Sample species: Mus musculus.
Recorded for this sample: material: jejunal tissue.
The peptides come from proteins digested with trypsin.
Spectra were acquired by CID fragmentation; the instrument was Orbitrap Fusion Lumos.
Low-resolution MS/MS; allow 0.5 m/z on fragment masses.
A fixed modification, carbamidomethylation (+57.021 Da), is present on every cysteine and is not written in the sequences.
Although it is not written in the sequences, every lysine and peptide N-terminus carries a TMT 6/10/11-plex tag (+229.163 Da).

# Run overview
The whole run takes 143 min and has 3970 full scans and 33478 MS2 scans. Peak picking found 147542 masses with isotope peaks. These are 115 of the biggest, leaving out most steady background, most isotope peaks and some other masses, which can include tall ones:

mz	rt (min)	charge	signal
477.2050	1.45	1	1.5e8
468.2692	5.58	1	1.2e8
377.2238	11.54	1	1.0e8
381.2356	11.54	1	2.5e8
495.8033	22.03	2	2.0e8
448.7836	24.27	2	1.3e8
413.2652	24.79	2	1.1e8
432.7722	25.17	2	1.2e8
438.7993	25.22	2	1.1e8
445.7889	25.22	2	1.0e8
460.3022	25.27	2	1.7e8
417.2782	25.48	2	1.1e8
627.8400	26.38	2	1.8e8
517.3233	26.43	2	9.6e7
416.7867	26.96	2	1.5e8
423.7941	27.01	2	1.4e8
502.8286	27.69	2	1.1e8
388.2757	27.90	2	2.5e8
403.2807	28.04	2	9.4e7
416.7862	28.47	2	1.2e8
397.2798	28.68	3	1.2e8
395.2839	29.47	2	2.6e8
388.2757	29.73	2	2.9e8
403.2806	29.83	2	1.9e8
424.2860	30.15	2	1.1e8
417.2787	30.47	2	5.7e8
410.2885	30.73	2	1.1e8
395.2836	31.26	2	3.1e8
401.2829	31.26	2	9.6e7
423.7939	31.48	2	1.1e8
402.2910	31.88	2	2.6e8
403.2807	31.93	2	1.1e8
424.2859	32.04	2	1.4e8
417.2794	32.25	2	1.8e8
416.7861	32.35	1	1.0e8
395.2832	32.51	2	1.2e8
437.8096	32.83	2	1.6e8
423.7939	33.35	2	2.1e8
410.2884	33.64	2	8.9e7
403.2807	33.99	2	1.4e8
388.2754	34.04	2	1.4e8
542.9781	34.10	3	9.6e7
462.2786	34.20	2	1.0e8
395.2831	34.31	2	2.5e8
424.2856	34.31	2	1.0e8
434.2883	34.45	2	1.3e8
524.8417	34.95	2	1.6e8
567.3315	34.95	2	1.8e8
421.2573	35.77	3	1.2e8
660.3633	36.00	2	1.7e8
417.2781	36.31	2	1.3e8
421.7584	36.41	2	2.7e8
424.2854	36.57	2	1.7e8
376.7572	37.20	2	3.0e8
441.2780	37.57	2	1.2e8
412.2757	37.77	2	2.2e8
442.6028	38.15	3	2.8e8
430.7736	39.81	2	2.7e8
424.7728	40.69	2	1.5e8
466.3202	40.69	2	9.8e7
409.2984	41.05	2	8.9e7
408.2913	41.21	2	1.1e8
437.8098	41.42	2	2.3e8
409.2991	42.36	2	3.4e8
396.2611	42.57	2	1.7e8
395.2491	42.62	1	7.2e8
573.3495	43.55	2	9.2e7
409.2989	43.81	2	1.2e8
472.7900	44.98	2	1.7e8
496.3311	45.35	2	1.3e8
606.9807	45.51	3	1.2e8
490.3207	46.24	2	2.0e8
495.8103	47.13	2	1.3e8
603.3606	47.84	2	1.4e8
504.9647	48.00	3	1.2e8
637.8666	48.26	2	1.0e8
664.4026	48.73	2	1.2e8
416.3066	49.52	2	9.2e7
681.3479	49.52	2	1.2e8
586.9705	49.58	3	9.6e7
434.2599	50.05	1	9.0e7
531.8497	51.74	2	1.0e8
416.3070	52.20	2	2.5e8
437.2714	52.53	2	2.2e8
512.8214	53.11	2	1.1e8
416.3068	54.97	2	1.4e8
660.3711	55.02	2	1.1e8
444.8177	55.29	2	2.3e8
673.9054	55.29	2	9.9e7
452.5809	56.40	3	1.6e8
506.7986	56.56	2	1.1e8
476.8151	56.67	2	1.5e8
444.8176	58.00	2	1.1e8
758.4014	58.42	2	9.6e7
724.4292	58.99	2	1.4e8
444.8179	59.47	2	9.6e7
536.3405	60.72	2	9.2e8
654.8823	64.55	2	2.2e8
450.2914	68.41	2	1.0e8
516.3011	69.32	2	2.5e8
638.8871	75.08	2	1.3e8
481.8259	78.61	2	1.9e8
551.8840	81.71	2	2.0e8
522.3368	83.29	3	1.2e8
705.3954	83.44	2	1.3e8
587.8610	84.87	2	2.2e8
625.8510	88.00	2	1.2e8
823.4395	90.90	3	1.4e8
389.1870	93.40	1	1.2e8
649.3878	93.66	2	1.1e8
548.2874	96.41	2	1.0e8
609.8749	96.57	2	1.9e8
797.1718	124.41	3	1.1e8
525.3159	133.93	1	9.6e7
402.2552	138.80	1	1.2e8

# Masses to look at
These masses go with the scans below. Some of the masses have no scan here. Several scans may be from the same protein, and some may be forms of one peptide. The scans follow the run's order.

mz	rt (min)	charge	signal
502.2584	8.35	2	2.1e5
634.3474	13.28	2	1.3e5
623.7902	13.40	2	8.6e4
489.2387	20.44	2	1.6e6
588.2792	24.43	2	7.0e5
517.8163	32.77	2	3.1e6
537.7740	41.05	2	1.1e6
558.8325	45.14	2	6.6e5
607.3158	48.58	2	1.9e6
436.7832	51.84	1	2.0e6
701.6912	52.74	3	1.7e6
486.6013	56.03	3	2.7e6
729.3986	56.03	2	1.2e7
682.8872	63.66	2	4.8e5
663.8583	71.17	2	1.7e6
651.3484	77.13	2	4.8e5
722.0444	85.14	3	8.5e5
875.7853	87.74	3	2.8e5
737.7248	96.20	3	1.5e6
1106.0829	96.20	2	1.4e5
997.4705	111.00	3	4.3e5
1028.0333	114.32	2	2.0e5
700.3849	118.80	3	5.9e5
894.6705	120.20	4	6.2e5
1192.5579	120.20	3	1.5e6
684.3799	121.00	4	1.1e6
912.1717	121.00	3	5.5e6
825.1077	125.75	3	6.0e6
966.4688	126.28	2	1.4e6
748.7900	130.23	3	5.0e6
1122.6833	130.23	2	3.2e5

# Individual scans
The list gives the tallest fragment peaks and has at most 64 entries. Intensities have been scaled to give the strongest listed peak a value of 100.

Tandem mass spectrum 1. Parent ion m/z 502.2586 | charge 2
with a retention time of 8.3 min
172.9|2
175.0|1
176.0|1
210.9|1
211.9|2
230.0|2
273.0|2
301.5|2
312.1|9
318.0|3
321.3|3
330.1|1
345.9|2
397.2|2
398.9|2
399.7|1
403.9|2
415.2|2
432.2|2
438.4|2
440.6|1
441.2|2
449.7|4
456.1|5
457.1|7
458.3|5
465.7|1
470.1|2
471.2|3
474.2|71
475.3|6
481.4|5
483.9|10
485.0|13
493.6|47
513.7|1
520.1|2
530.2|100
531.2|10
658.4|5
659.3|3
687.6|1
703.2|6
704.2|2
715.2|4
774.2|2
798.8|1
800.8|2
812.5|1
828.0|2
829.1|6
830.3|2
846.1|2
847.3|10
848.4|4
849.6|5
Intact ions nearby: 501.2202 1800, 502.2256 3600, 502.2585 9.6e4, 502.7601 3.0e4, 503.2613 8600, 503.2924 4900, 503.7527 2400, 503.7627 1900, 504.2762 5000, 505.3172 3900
Peak labels: 415.2 -> b2 | 456.1 -> y4-H2O | 457.1 -> y4-NH3 | 474.2 -> y4 | 475.3 -> y4 iso1 | 493.6 -> parent-H2O(2+) | 530.2 -> b3 | 531.2 -> b3 iso1 | 658.4 -> b4 | 703.2 -> y6 | 704.2 -> y6 iso1 | 715.2 -> b5
Sequence: ANDQGNR
Certainty: 0.99
Protein: Heat shock cognate 71 kDa protein (Hspa8, P63017) (or a close relative)

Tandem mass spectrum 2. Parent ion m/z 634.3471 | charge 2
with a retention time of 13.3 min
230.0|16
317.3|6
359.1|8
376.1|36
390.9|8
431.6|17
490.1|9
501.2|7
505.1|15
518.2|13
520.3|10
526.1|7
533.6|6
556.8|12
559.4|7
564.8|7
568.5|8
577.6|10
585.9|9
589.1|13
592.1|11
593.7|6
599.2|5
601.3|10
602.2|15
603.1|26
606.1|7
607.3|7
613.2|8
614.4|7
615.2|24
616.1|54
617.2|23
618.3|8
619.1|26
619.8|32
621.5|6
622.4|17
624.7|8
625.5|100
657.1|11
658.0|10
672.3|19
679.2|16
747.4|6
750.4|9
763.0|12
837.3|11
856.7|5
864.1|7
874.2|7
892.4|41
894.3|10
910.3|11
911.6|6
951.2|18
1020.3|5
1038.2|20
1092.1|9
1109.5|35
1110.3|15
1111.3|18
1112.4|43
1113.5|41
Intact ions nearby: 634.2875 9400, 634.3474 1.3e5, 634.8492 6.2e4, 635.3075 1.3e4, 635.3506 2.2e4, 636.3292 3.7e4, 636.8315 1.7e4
Peak labels: 317.3 -> b1 | 359.1 -> y1-NH3 | 376.1 -> y1 | 490.1 -> a4 | 505.1 -> y2 | 518.2 -> b4 | 589.1 -> b5 | 592.1 -> y3 | 625.5 -> parent-H2O(2+) | 679.2 -> y4 | 750.4 -> y5 | 837.3 -> y6 | 874.2 -> b8-H2O | 892.4 -> b8 | 894.3 -> y7 | 951.2 -> y8
Sequence: SGGSASSEK
Certainty: 0.99
Protein: Electron transfer flavoprotein subunit alpha, mitochondrial (Etfa, Q99LC5)

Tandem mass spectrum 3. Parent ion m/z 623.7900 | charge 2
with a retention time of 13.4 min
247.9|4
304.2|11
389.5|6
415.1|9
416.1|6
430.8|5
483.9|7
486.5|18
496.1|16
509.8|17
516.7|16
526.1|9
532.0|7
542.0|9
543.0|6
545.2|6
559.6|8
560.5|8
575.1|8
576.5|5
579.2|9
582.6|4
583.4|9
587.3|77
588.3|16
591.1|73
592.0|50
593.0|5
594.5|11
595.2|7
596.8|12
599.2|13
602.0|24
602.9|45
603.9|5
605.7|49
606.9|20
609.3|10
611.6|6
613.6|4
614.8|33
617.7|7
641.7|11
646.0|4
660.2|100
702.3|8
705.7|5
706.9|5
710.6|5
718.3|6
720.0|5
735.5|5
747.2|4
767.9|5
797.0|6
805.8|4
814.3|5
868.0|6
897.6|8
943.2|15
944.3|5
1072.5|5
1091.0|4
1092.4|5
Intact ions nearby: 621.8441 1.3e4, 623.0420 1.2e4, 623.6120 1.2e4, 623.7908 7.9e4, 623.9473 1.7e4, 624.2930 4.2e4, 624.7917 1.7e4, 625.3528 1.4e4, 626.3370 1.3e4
Peak labels: 304.2 -> y2 | 415.1 -> y3-H2O | 545.2 -> b3 | 587.3 -> y5 | 588.3 -> y5 iso1 | 614.8 -> parent-H2O(2+) | 660.2 -> b4 | 702.3 -> y6 | 943.2 -> b7 or y8-NH3 | 1072.5 -> b8
Sequence: GEEDGPEER
Certainty: 0.60
Other candidates: another sequence or form, 0.40
Protein: Heterogeneous nuclear ribonucleoprotein U-like protein 2 (Hnrnpul2, Q00PI9), if the peptide is right

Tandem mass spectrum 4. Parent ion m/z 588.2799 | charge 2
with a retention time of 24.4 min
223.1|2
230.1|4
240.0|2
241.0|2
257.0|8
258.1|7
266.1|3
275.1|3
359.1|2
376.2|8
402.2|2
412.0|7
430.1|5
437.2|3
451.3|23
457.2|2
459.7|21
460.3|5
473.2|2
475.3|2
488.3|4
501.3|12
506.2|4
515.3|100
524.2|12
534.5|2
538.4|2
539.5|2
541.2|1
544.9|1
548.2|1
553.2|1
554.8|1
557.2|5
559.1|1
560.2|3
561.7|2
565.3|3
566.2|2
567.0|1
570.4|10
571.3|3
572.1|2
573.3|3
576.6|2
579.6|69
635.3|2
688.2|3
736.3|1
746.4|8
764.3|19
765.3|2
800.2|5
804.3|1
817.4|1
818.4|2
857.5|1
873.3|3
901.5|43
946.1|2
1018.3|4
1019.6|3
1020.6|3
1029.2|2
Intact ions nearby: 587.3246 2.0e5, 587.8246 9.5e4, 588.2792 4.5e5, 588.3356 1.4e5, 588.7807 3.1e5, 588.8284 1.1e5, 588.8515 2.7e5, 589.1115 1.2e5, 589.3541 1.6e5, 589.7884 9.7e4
Peak labels: 257.0 -> y2-H2O | 275.1 -> y2 | 412.0 -> y3 | 451.3 -> b5(2+) | 460.3 -> a2 | 488.3 -> b2 | 515.3 -> b6(2+) | 524.2 -> y4-NH3 | 579.6 -> parent-H2O(2+) | 635.3 -> b3 | 688.2 -> y5 | 746.4 -> b4-H2O | 764.3 -> b4 | 765.3 -> b4 iso1 | 800.2 -> y6-NH3 | 901.5 -> b5
Sequence: EEFEHQQ
Certainty: 0.99
Protein: Heat shock cognate 71 kDa protein (Hspa8, P63017)

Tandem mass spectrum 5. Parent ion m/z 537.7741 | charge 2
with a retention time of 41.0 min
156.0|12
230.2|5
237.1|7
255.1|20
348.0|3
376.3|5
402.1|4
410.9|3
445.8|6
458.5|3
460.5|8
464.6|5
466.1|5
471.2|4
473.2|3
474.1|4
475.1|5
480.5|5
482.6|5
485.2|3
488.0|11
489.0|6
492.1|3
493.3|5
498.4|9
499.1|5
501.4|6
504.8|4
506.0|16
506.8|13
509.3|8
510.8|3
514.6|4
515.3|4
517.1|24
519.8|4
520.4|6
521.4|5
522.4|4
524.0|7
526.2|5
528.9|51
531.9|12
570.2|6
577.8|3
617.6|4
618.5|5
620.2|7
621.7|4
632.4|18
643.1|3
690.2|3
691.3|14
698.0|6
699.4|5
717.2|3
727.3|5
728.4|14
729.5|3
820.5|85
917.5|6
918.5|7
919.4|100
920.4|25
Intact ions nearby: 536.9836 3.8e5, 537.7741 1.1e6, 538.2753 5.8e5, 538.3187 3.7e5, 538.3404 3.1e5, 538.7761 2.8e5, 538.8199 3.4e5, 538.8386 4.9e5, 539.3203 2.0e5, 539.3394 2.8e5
Peak labels: 156.0 -> y1 | 237.1 -> y2-H2O | 255.1 -> y2 | 506.0 -> b2 | 528.9 -> parent-H2O(2+) | 620.2 -> b3 | 691.3 -> b4 | 820.5 -> b5 | 919.4 -> b6 | 920.4 -> b6 iso1
Sequence: EFNAEVH
Certainty: 0.95
Protein: Large ribosomal subunit protein uL18 (Rpl5, P47962)

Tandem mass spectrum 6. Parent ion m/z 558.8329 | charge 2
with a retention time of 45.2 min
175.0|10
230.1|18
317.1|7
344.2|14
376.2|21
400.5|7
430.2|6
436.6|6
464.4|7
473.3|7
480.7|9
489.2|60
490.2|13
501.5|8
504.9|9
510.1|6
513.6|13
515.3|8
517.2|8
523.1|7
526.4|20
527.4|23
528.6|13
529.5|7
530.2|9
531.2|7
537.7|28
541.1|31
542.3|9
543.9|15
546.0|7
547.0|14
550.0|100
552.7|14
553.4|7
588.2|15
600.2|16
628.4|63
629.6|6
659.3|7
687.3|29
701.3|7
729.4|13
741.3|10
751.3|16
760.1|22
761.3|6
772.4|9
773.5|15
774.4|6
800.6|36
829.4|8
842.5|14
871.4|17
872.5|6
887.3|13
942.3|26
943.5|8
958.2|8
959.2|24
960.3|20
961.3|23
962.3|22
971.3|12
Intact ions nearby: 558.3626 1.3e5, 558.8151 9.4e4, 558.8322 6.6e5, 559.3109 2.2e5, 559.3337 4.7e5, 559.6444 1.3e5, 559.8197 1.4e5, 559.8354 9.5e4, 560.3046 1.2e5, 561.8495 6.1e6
Peak labels: 175.0 -> y1 | 317.1 -> b1 | 344.2 -> y6(2+) | 430.2 -> b2 | 473.3 -> a3 | 501.5 -> b3 | 550.0 -> parent-H2O(2+) | 687.3 -> y6 | 741.3 -> b5-NH3 | 800.6 -> y7 | 829.4 -> b6 | 942.3 -> b7 | 943.5 -> b7 iso1
Sequence: SLAQEALR
Certainty: 0.55
Other candidates: another sequence or form, 0.45
Protein: Nck-associated protein 1 (Nckap1, P28660), if the peptide is right

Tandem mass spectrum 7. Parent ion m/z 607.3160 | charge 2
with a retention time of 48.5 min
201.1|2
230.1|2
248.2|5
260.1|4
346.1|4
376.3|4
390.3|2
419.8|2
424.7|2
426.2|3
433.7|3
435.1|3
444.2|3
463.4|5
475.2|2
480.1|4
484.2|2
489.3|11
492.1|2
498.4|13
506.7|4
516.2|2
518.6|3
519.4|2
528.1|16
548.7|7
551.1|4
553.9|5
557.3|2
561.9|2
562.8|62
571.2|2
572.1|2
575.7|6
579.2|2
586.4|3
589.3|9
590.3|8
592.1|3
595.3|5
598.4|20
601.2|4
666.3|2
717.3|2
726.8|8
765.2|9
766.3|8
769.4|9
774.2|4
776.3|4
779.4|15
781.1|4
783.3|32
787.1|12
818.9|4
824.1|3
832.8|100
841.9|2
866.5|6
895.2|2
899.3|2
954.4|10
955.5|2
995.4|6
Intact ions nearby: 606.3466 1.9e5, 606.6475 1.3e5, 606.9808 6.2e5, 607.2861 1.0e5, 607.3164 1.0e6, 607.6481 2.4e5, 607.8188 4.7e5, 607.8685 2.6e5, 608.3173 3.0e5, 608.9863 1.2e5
Peak labels: 201.1 -> y2-H2O | 435.1 -> y4 | 489.3 -> b7-H2O(2+) | 498.4 -> b7(2+) | 562.8 -> b8(2+) | 598.4 -> parent-H2O(2+) | 666.3 -> b4 | 779.4 -> b5 | 866.5 -> b6 | 995.4 -> b7
Sequence: HLEGLSEEA
Certainty: 0.99
Protein: Phosphoglycerate mutase 1 (Pgam1, Q9DBJ1)

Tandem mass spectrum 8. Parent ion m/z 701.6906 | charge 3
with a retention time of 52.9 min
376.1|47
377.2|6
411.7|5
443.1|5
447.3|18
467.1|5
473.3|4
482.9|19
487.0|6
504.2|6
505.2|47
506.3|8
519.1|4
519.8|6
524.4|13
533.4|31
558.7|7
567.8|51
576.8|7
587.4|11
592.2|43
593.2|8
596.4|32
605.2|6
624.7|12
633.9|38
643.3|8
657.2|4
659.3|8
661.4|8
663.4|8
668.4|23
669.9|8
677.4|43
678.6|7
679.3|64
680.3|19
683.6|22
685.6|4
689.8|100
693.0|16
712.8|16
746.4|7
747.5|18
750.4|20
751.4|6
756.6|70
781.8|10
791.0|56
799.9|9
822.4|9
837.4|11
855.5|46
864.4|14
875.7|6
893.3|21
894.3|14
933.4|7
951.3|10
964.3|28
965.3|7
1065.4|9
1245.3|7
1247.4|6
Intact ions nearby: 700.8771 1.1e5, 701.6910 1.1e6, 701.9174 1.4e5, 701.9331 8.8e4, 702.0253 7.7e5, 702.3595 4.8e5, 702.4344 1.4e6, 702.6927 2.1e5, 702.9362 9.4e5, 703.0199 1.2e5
Relative to scan 2, this peptide measures about 835.37 Da heavier. Recurring here: that scan's y1, y2, y3, y4, y5, y6 and y8.
Peak labels: 376.1 -> y1 | 377.2 -> y1 iso1 | 482.9 -> b8(2+) | 505.2 -> y2 | 506.3 -> y2 iso1 | 519.8 -> y9(2+) | 524.4 -> b9-H2O(2+) | 533.4 -> b9(2+) | 567.8 -> b10-H2O(2+) | 576.8 -> b10(2+) | 592.2 -> y3 | 593.2 -> y3 iso1 | 596.4 -> b11-H2O(2+) | 624.7 -> b12-H2O(2+) | 633.9 -> b12(2+) | 661.4 -> y4-H2O | 668.4 -> b13-H2O(2+) or y13-NH3(2+) | 677.4 -> b13(2+) | 679.3 -> y4 | 680.3 -> y4 iso1 | 712.8 -> b14(2+) | 747.5 -> b15-H2O(2+) | 750.4 -> y5 | 756.6 -> b15(2+) | 791.0 -> b16-H2O(2+) | 799.9 -> b16(2+) | 822.4 -> b6 | 837.4 -> y6 | 855.5 -> b17-H2O(2+) | 864.4 -> b17(2+) | 893.3 -> b7 | 933.4 -> y8-H2O | 951.3 -> y8 | 964.3 -> b8 | 965.3 -> b8 iso1 | 1065.4 -> b9
Sequence: GTSFEAAATSGGSASSEK
Certainty: 0.99
Protein: Electron transfer flavoprotein subunit alpha, mitochondrial (Etfa, Q99LC5)

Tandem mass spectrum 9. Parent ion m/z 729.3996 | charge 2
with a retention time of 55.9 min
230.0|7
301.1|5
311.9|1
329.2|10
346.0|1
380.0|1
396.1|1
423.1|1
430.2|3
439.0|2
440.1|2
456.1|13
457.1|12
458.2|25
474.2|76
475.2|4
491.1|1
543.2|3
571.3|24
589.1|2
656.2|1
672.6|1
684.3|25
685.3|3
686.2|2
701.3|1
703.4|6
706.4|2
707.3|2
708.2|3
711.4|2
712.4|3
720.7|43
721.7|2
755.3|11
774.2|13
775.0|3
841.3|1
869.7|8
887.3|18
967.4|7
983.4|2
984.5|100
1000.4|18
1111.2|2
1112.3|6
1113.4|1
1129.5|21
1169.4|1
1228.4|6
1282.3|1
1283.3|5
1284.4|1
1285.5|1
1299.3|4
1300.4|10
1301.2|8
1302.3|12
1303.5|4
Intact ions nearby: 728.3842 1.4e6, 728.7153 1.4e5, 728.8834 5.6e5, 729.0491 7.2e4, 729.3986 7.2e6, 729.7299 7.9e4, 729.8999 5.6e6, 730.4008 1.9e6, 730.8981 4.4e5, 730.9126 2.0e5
Relative to scan 1, this peptide measures about 454.28 Da heavier. Recurring here: that scan's y4 and y6. Moved by the same mass: scan 1's b3 to 984.5 (b7 here).
Peak labels: 301.1 -> a1 | 329.2 -> b1 | 430.2 -> a2 | 456.1 -> y4-H2O | 458.2 -> b2 | 474.2 -> y4 | 475.2 -> y4 iso1 | 543.2 -> a3 | 571.3 -> b3 | 589.1 -> y5 | 684.3 -> b4 | 703.4 -> y6 | 720.7 -> parent-H2O(2+) | 755.3 -> b5 | 774.2 -> y7 | 775.0 -> y7 iso1 | 887.3 -> y8 | 967.4 -> b7-NH3 | 984.5 -> b7 | 1000.4 -> y9 | 1129.5 -> y10
Sequence: VEIIANDQGNR
Certainty: 0.99
Protein: Heat shock cognate 71 kDa protein (Hspa8, P63017) (or a close relative)

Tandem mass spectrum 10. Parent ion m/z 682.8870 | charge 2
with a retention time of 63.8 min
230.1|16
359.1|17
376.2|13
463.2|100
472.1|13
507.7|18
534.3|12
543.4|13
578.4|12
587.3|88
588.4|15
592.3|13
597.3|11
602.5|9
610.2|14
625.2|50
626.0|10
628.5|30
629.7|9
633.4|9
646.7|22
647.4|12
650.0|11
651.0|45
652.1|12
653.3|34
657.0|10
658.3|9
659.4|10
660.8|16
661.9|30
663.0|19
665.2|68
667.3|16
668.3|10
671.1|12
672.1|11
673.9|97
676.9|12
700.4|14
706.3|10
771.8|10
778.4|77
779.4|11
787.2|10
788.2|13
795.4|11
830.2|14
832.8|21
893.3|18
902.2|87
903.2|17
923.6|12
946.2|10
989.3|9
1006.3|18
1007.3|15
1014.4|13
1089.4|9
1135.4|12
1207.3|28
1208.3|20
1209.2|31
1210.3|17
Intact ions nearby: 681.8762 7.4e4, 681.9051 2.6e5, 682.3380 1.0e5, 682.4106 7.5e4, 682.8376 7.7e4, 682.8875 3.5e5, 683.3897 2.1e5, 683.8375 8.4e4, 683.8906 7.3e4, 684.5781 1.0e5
Peak labels: 359.1 -> b1 | 376.2 -> y1 | 463.2 -> y2 | 472.1 -> b2 | 587.3 -> b3 | 588.4 -> b3 iso1 | 665.2 -> y4 | 673.9 -> parent-H2O(2+) | 700.4 -> b4 | 778.4 -> y5 | 779.4 -> y5 iso1 | 893.3 -> y6 | 902.2 -> b6 | 903.2 -> b6 iso1 | 989.3 -> b7
Sequence: ELDISDSK
Certainty: 0.99
Protein: NADPH--cytochrome P450 reductase (Por, P37040)

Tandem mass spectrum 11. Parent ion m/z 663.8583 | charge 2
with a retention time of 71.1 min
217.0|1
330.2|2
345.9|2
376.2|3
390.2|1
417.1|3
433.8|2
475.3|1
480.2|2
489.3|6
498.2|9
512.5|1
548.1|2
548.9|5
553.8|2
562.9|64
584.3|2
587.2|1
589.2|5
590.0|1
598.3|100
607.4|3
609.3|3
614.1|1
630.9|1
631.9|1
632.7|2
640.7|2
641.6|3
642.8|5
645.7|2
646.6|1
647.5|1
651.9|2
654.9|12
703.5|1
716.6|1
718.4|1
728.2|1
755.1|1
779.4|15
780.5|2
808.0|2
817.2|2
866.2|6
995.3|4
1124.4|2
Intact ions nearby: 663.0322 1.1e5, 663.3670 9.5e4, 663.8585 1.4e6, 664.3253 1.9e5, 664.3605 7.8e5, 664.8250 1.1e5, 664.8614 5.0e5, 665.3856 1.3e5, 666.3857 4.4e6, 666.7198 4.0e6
Relative to scan 7, this peptide measures about 113.08 Da heavier. The peaks in common include scan 7's b5, b6, b7, b7(2+) and b8(2+). Moved by the same mass: scan 7's y4 to 548.1 (y5 here).
Peak labels: 480.2 -> b2 | 498.2 -> b7(2+) | 548.1 -> y5 | 562.9 -> b8(2+) | 598.3 -> b9(2+) | 609.3 -> b3 | 654.9 -> parent-H2O(2+) | 779.4 -> b5 | 780.5 -> b5 iso1 | 866.2 -> b6 | 995.3 -> b7
Sequence: HLEGLSEEAI
Certainty: 0.99
Protein: Phosphoglycerate mutase 1 (Pgam1, Q9DBJ1)

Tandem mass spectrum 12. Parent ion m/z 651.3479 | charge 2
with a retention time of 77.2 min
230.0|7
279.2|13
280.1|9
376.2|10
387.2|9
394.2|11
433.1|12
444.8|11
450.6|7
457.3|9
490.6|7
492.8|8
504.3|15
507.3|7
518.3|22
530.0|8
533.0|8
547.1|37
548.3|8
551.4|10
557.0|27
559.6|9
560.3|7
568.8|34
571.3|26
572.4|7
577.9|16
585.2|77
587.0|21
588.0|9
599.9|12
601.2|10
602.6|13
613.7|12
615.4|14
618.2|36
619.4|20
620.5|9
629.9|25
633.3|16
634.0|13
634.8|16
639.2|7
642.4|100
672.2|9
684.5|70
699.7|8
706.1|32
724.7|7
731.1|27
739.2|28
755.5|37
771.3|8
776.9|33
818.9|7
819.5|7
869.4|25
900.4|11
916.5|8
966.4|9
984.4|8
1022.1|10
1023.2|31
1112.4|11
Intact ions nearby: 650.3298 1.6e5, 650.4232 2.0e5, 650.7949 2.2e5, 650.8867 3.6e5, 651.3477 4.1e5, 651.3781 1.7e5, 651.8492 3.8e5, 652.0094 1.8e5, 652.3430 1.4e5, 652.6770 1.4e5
Relative to scan 9, the neutral mass is about 156.10 Da lighter. The peaks in common include that scan's b3, b4, b5 and b7. Moved by the same mass: scan 9's y5 to 433.1 (y4 here), y6 to 547.1 (y5 here), y7 to 618.2 (y6 here), y8 to 731.1 (y7 here).
Peak labels: 433.1 -> y4 | 530.0 -> y5-NH3 | 547.1 -> y5 | 571.3 -> b3 | 572.4 -> b3 iso1 | 601.2 -> y6-NH3 | 618.2 -> y6 | 642.4 -> parent-H2O(2+) | 684.5 -> b4 | 731.1 -> y7 | 755.5 -> b5 | 869.4 -> b6 | 966.4 -> b7-H2O | 984.4 -> b7 | 1112.4 -> b8
Sequence: VEIIANDQGN
Certainty: 0.99
Protein: Heat shock cognate 71 kDa protein (Hspa8, P63017) (or a close relative)

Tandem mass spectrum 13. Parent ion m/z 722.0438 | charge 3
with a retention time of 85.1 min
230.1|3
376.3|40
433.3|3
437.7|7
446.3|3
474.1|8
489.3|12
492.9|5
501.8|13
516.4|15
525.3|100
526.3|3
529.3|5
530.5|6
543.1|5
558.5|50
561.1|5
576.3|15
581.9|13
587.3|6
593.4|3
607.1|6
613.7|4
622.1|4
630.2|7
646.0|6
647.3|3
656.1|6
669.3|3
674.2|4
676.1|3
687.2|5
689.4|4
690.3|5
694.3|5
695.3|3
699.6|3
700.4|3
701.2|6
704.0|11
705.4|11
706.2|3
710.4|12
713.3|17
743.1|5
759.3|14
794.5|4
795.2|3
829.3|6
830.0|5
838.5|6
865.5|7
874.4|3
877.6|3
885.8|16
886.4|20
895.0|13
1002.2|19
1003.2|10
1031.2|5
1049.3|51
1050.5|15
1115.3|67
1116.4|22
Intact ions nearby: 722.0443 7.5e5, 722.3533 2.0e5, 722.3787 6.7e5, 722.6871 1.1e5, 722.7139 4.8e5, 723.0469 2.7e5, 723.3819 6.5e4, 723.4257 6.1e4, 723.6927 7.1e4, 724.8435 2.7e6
Peak labels: 376.3 -> y1 | 489.3 -> y2 | 501.8 -> b7(2+) | 516.4 -> y7-H2O(2+) | 525.3 -> y7(2+) | 529.3 -> b3 | 558.5 -> b8(2+) | 576.3 -> y3 | 581.9 -> y8(2+) | 630.2 -> b4 | 646.0 -> y9(2+) | 705.4 -> y4 | 706.2 -> y4 iso1 | 759.3 -> b5 | 838.5 -> b13(2+) | 865.5 -> y5 | 874.4 -> b6 | 885.8 -> b14-H2O(2+) | 895.0 -> b14(2+) | 1002.2 -> b7 | 1003.2 -> b7 iso1 | 1049.3 -> y7 | 1050.5 -> y7 iso1 | 1115.3 -> b8 | 1116.4 -> b8 iso1
Sequence: ADLTEDQLPSCESLK
Certainty: 0.99
Protein: Phosphoglycerate mutase 1 (Pgam1, Q9DBJ1)

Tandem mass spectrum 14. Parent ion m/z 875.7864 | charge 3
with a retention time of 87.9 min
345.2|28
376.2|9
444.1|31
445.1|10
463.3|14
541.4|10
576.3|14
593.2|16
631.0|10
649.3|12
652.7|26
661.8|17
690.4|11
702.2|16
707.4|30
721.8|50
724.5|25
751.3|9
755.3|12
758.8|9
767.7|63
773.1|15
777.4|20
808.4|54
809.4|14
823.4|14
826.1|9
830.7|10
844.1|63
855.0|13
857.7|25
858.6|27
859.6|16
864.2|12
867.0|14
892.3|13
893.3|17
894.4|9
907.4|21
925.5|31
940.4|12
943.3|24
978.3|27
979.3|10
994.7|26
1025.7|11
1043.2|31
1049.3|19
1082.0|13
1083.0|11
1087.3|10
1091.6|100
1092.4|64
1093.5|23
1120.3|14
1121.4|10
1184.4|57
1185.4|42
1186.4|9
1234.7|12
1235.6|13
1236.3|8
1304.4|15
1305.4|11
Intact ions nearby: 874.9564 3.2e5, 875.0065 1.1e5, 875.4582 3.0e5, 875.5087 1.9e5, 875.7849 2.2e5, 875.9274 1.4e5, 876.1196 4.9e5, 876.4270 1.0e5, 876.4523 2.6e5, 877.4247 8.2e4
Peak labels: 345.2 -> b1 | 376.2 -> y1 | 444.1 -> b2 | 445.1 -> b2 iso1 | 463.3 -> y2 | 541.4 -> b3 | 576.3 -> y3 | 631.0 -> y14(3+) | 661.8 -> y9(2+) | 690.4 -> y4 | 721.8 -> b11(2+) | 767.7 -> y11(2+) | 777.4 -> y5 | 940.4 -> y6 | 994.7 -> y15(2+) | 1025.7 -> b16(2+) | 1043.2 -> y16(2+) | 1082.0 -> b17(2+) | 1087.3 -> y7 | 1091.6 -> y17(2+) | 1184.4 -> y8 | 1185.4 -> y8 iso1 | 1304.4 -> b10 | 1305.4 -> b10 iso1
Sequence: DVPPPPMEPDHPFYSNISK
Certainty: 0.99
Protein: Phosphoglycerate mutase 1 (Pgam1, Q9DBJ1)

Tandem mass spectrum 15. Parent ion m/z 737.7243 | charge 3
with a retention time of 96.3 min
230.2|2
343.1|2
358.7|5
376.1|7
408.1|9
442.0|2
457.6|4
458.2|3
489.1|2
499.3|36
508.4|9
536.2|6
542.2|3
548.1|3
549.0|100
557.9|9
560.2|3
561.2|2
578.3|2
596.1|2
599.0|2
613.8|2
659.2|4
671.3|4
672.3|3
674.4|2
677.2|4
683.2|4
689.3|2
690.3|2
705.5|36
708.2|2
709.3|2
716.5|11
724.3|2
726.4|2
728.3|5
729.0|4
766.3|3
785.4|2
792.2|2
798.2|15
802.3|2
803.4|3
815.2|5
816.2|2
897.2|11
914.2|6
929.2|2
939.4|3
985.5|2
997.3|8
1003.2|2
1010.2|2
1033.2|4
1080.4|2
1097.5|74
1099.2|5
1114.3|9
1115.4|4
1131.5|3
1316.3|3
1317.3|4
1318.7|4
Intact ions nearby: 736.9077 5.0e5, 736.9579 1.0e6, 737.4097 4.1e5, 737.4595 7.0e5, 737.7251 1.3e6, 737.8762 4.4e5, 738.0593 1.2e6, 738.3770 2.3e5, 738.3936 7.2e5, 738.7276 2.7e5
Peak labels: 408.1 -> b6(2+) | 508.4 -> b8(2+) | 549.0 -> y9(2+) | 557.9 -> b9(2+) | 766.3 -> y6 | 798.2 -> b6-NH3 | 815.2 -> b6 | 816.2 -> b6 iso1 | 897.2 -> b7-NH3 | 997.3 -> b8-H2O | 1097.5 -> y9 | 1114.3 -> b9 | 1115.4 -> b9 iso1
Sequence: TVTNAVVTVPAYFNDSQR
Certainty: 0.90
Protein: Heat shock cognate 71 kDa protein (Hspa8, P63017)

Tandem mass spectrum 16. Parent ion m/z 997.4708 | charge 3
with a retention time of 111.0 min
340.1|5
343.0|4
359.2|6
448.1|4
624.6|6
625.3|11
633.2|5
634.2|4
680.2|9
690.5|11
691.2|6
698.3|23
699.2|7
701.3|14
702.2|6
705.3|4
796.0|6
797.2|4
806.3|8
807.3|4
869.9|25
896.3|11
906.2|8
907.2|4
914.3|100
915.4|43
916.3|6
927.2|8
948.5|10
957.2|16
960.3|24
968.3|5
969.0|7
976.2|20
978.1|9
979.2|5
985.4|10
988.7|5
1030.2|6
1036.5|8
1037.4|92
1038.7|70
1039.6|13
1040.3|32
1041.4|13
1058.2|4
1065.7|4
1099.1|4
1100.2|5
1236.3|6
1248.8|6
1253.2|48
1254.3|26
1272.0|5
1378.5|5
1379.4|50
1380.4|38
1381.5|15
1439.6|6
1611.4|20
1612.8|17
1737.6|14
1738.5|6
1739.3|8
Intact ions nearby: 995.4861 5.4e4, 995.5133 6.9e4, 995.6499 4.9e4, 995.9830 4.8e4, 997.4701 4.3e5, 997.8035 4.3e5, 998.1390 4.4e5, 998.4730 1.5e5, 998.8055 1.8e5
Peak labels: 448.1 -> y5 | 633.2 -> y8 | 869.9 -> b16(2+) | 896.3 -> y11-H2O | 906.2 -> b7 | 907.2 -> b7 iso1 | 914.3 -> y11 | 915.4 -> y11 iso1 | 985.4 -> y12 | 1037.4 -> b8 | 1038.7 -> b21(2+) | 1099.1 -> y14 | 1253.2 -> y16 | 1254.3 -> y16 iso1 | 1272.0 -> b27(2+) | 1378.5 -> b30-H2O(2+) | 1379.4 -> b12 | 1380.4 -> b12 iso1 | 1611.4 -> y20 | 1737.6 -> b16 | 1738.5 -> b16 iso1
Sequence: LYQSAGGMPGGMPGGFPGGGAPPSGGASSGPT
Certainty: 0.90
Protein: Heat shock cognate 71 kDa protein (Hspa8, P63017)

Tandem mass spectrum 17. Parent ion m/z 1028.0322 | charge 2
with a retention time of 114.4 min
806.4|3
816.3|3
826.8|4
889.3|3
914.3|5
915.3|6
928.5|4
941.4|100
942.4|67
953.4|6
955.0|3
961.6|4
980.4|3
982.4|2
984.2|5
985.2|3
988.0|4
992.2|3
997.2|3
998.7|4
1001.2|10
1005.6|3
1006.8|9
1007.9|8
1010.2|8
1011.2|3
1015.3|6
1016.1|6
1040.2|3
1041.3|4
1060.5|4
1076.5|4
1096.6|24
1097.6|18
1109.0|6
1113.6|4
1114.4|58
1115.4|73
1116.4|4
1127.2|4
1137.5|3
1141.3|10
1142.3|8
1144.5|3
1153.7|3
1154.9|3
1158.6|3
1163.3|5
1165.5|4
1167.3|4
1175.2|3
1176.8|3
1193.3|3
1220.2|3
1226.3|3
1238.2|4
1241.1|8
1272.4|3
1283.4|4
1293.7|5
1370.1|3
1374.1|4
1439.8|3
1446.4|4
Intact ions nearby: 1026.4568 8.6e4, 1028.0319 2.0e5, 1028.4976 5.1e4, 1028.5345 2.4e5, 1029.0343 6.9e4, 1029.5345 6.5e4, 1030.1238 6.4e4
Peak labels: no ion series assigned
Sequence: unknown

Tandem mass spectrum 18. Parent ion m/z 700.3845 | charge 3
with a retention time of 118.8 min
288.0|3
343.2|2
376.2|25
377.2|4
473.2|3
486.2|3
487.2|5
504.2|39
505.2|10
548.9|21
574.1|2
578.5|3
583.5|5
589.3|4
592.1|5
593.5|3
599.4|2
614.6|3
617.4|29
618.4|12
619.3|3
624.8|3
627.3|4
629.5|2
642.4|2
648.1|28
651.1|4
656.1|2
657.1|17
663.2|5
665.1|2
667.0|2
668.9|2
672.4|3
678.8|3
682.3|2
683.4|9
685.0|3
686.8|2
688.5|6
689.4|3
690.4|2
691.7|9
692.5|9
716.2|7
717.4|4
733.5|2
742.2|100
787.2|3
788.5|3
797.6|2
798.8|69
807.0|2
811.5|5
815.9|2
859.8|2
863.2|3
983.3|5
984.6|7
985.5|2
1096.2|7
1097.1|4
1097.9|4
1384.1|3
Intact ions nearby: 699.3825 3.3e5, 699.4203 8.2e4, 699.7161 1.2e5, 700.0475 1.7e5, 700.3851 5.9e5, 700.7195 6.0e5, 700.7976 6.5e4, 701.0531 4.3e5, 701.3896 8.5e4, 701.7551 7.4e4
Peak labels: 376.2 -> y1 | 377.2 -> y1 iso1 | 486.2 -> y2-H2O | 487.2 -> y2-NH3 | 504.2 -> y2 | 505.2 -> y2 iso1 | 548.9 -> b8(2+) | 617.4 -> y3 | 618.4 -> y3 iso1 | 657.1 -> b10(2+) | 683.4 -> b11-H2O(2+) | 692.5 -> b11(2+) | 742.2 -> b12(2+) | 798.8 -> b13(2+) | 811.5 -> b5 | 983.3 -> b7
Sequence: YGDFVGDISEAVIQK
Certainty: 0.99
Protein: Guanine deaminase (Gda, Q9R111)

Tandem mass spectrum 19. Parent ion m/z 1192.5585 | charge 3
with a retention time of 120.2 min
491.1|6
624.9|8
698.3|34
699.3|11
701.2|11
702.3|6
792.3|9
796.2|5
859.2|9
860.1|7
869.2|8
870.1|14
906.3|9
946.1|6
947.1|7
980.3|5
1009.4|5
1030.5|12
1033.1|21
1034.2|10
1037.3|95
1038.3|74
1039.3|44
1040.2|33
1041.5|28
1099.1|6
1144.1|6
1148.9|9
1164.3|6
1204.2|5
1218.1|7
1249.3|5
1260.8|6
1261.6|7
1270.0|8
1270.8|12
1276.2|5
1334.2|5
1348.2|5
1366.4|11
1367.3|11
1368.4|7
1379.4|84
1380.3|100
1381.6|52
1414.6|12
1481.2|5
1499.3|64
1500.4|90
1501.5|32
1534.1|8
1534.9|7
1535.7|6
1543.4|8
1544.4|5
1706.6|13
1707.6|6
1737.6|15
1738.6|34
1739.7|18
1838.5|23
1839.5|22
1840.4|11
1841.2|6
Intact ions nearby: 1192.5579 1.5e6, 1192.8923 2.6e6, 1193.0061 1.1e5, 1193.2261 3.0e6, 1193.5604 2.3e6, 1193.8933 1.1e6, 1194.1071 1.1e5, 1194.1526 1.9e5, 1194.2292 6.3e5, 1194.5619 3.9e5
Relative to scan 16, this peptide measures about 585.26 Da heavier. The peaks in common include scan 16's b7, b8, b12 and b16. Shifted by that mass: scan 16's y5 to 1033.1 (y10 here), y11 to 1499.3 (y16 here), y16 to 1838.5 (y21 here).
Peak labels: 491.1 -> y4 | 792.3 -> b5 | 859.2 -> y8 | 869.2 -> b16(2+) | 906.3 -> b7 | 946.1 -> y9 | 1009.4 -> a8 | 1033.1 -> y10 | 1034.2 -> y10 iso1 | 1037.3 -> b8 | 1038.3 -> b8 iso1 | 1260.8 -> y29-H2O(2+) | 1379.4 -> b12 | 1499.3 -> y16 | 1534.1 -> b33-H2O(2+) | 1543.4 -> b33(2+) | 1737.6 -> b16 | 1838.5 -> y21 | 1839.5 -> y21 iso1
Sequence: LYQSAGGMPGGMPGGFPGGGAPPSGGASSGPTIEEVD
Certainty: 0.90
Protein: Heat shock cognate 71 kDa protein (Hspa8, P63017)

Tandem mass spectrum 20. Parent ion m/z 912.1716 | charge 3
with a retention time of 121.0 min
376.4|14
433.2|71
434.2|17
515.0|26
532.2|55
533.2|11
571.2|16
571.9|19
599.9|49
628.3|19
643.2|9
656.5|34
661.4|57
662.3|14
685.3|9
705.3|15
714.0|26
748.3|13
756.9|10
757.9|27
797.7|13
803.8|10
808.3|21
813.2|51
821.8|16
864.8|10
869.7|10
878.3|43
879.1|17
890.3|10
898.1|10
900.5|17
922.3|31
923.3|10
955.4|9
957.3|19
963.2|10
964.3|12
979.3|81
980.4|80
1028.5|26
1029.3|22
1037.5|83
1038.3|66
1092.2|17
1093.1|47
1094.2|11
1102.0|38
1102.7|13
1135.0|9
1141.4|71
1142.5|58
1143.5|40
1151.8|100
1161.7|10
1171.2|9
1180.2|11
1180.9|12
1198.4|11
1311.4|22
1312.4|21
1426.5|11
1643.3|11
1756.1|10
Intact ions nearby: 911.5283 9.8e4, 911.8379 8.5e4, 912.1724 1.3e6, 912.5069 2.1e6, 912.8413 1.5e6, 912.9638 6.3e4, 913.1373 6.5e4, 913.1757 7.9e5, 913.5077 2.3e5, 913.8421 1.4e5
Peak labels: 376.4 -> y1 | 433.2 -> y2 | 434.2 -> y2 iso1 | 532.2 -> y3 | 533.2 -> y3 iso1 | 599.9 -> b11(2+) | 628.3 -> b4 | 643.2 -> y4-H2O | 656.5 -> b12(2+) | 661.4 -> y4 | 662.3 -> y4 iso1 | 685.3 -> b5 | 714.0 -> b13(2+) | 748.3 -> b14-H2O(2+) | 797.7 -> y13(2+) | 808.3 -> y5 | 821.8 -> b15(2+) | 878.3 -> b16(2+) | 898.1 -> b17-H2O(2+) | 922.3 -> y6 | 923.3 -> y6 iso1 | 957.3 -> b8 | 964.3 -> b18(2+) | 979.3 -> y7 | 1028.5 -> b9 | 1037.5 -> b19(2+) | 1092.2 -> y8 | 1093.1 -> b20-H2O(2+) | 1102.0 -> b20(2+) | 1141.4 -> b10 | 1142.5 -> b10 iso1 | 1151.8 -> b21(2+) | 1171.2 -> b22-H2O(2+) | 1180.2 -> b22(2+) | 1198.4 -> b11 | 1426.5 -> b13
Sequence: LATLGGSQALGLDSEIGNFEVGK
Certainty: 0.99
Protein: Guanine deaminase (Gda, Q9R111)

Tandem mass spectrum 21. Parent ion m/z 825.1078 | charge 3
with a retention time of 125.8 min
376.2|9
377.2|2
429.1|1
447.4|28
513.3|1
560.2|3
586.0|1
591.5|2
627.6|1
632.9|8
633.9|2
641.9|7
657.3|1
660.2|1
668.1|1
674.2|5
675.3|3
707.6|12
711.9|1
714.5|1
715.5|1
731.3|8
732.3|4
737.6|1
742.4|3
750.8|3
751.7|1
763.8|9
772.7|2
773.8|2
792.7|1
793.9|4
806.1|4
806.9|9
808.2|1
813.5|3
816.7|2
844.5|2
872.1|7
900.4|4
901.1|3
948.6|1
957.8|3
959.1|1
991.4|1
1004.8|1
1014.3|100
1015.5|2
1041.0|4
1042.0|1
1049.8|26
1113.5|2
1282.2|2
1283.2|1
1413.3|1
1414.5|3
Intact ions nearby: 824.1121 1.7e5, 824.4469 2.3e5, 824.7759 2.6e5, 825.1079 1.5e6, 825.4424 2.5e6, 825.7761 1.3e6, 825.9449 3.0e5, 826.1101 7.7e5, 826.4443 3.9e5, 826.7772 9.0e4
Peak labels: 376.2 -> y1 | 447.4 -> y2 | 560.2 -> y3 | 632.9 -> b9-H2O(2+) | 641.9 -> b9(2+) | 674.2 -> y4 | 675.3 -> y4 iso1 | 707.6 -> b10(2+) | 731.3 -> y5 | 732.3 -> y5 iso1 | 750.8 -> b11(2+) | 844.5 -> y6 | 872.1 -> b13(2+) | 900.4 -> b14(2+) | 1014.3 -> b16(2+) | 1049.8 -> b17(2+)
Sequence: FTLSCTETLMSELGNIAK
Certainty: 0.99
Protein: Guanine deaminase (Gda, Q9R111)

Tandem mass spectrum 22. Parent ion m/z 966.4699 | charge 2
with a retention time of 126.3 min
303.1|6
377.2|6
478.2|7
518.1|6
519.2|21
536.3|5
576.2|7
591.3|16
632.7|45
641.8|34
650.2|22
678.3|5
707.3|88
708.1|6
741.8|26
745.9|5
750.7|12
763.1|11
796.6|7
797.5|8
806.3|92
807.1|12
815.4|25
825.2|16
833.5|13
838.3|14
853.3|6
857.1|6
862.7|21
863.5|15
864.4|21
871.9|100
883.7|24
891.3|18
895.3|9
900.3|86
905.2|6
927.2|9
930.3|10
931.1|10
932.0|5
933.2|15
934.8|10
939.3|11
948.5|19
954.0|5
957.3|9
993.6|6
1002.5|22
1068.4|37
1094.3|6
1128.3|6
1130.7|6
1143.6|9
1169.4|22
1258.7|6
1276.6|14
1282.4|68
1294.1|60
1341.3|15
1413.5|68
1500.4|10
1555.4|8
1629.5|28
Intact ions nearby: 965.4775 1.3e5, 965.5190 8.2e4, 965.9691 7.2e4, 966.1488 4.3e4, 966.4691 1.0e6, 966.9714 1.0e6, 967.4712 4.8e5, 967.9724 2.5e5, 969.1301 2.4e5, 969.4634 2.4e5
Peak labels: 303.1 -> y3 | 377.2 -> b1 | 478.2 -> b2 | 519.2 -> y5 | 591.3 -> b3 | 650.2 -> y6 | 678.3 -> b4 | 763.1 -> y7 | 838.3 -> b5 | 864.4 -> y8 | 939.3 -> b6 | 957.3 -> parent-H2O(2+) | 1068.4 -> b7 | 1094.3 -> y10 | 1169.4 -> b8 | 1282.4 -> b9 | 1341.3 -> y12 | 1413.5 -> b10 | 1629.5 -> b12
Sequence: FTLSCTETLMSELGN
Certainty: 0.99
Protein: Guanine deaminase (Gda, Q9R111)

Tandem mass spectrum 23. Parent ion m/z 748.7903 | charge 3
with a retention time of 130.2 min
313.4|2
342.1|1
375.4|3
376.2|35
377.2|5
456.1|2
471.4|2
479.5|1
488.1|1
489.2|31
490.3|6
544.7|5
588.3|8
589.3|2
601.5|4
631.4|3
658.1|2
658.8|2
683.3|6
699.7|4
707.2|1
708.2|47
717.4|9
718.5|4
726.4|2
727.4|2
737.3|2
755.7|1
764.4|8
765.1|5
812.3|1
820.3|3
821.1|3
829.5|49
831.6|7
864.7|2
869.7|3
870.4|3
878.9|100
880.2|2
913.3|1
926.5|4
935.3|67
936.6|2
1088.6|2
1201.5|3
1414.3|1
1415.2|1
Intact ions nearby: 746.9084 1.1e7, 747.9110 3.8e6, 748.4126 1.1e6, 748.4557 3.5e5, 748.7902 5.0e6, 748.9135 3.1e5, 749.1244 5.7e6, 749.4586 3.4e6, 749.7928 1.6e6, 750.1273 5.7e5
Peak labels: 376.2 -> y1 | 377.2 -> y1 iso1 | 489.2 -> y2 | 490.3 -> y2 iso1 | 544.7 -> b9(2+) | 588.3 -> y3 | 589.3 -> y3 iso1 | 601.5 -> b10(2+) | 631.4 -> b4 | 708.2 -> b12(2+) | 717.4 -> y4 | 718.5 -> y4 iso1 | 726.4 -> b5-H2O | 764.4 -> b13(2+) | 829.5 -> b14(2+) | 831.6 -> b6 | 878.9 -> b15(2+) | 935.3 -> b16(2+) | 1088.6 -> b9 | 1201.5 -> b10
Sequence: SNLSLSSGLLNVLEVLK
Certainty: 0.99
Protein: Guanine deaminase (Gda, Q9R111)

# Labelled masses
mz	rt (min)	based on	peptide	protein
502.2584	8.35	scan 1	ANDQGNR	Hspa8 (or a close relative)
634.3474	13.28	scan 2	SGGSASSEK	Etfa
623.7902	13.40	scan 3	GEEDGPEER (uncertain)	Hnrnpul2, if the peptide is right
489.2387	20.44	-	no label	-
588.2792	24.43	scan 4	EEFEHQQ	Hspa8
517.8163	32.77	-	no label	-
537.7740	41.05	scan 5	EFNAEVH	Rpl5
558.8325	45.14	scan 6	SLAQEALR (uncertain)	Nckap1, if the peptide is right
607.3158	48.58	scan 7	HLEGLSEEA	Pgam1
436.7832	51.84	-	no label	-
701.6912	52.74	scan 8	GTSFEAAATSGGSASSEK	Etfa
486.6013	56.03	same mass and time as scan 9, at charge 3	VEIIANDQGNR	Hspa8 (or a close relative)
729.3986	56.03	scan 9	VEIIANDQGNR	Hspa8 (or a close relative)
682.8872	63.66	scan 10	ELDISDSK	Por
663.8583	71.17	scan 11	HLEGLSEEAI	Pgam1
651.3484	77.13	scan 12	VEIIANDQGN	Hspa8 (or a close relative)
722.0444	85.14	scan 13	ADLTEDQLPSCESLK	Pgam1
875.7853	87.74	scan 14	DVPPPPMEPDHPFYSNISK	Pgam1
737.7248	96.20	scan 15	TVTNAVVTVPAYFNDSQR	Hspa8
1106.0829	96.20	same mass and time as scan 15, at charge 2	TVTNAVVTVPAYFNDSQR	Hspa8
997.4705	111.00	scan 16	LYQSAGGMPGGMPGGFPGGGAPPSGGASSGPT	Hspa8
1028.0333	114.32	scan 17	no label	-
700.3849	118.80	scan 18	YGDFVGDISEAVIQK	Gda
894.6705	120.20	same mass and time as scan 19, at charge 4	LYQSAGGMPGGMPGGFPGGGAPPSGGASSGPTIEEVD	Hspa8
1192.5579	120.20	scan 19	LYQSAGGMPGGMPGGFPGGGAPPSGGASSGPTIEEVD	Hspa8
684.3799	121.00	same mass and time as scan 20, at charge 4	LATLGGSQALGLDSEIGNFEVGK	Gda
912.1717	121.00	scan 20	LATLGGSQALGLDSEIGNFEVGK	Gda
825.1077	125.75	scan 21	FTLSCTETLMSELGNIAK	Gda
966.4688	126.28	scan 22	FTLSCTETLMSELGN	Gda
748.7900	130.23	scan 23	SNLSLSSGLLNVLEVLK	Gda
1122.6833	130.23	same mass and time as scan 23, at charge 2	SNLSLSSGLLNVLEVLK	Gda

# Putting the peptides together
- Scans 1, 4, 9, 12, 15, 16 and 19: 7 peptides of Heat shock cognate 71 kDa protein (Hspa8, P63017). These scans cover residues 26-36, 138-155, 590-596 and 610-646 of its 646 residues. 3 of the peptides could also come from a close relative.
- Scans 2 and 8: 2 peptides of Electron transfer flavoprotein subunit alpha, mitochondrial (Etfa, Q99LC5). These scans cover residues 170-187 of its 333 residues.
- Scans 7, 11, 13 and 14: 4 peptides of Phosphoglycerate mutase 1 (Pgam1, Q9DBJ1). These scans cover residues 120-138, 143-157 and 196-205 of its 254 residues.
- Scans 18, 20, 21, 22 and 23: 5 peptides of Guanine deaminase (Gda, Q9R111). These scans cover residues 214-231, 304-320, 371-393 and 413-427 of its 454 residues.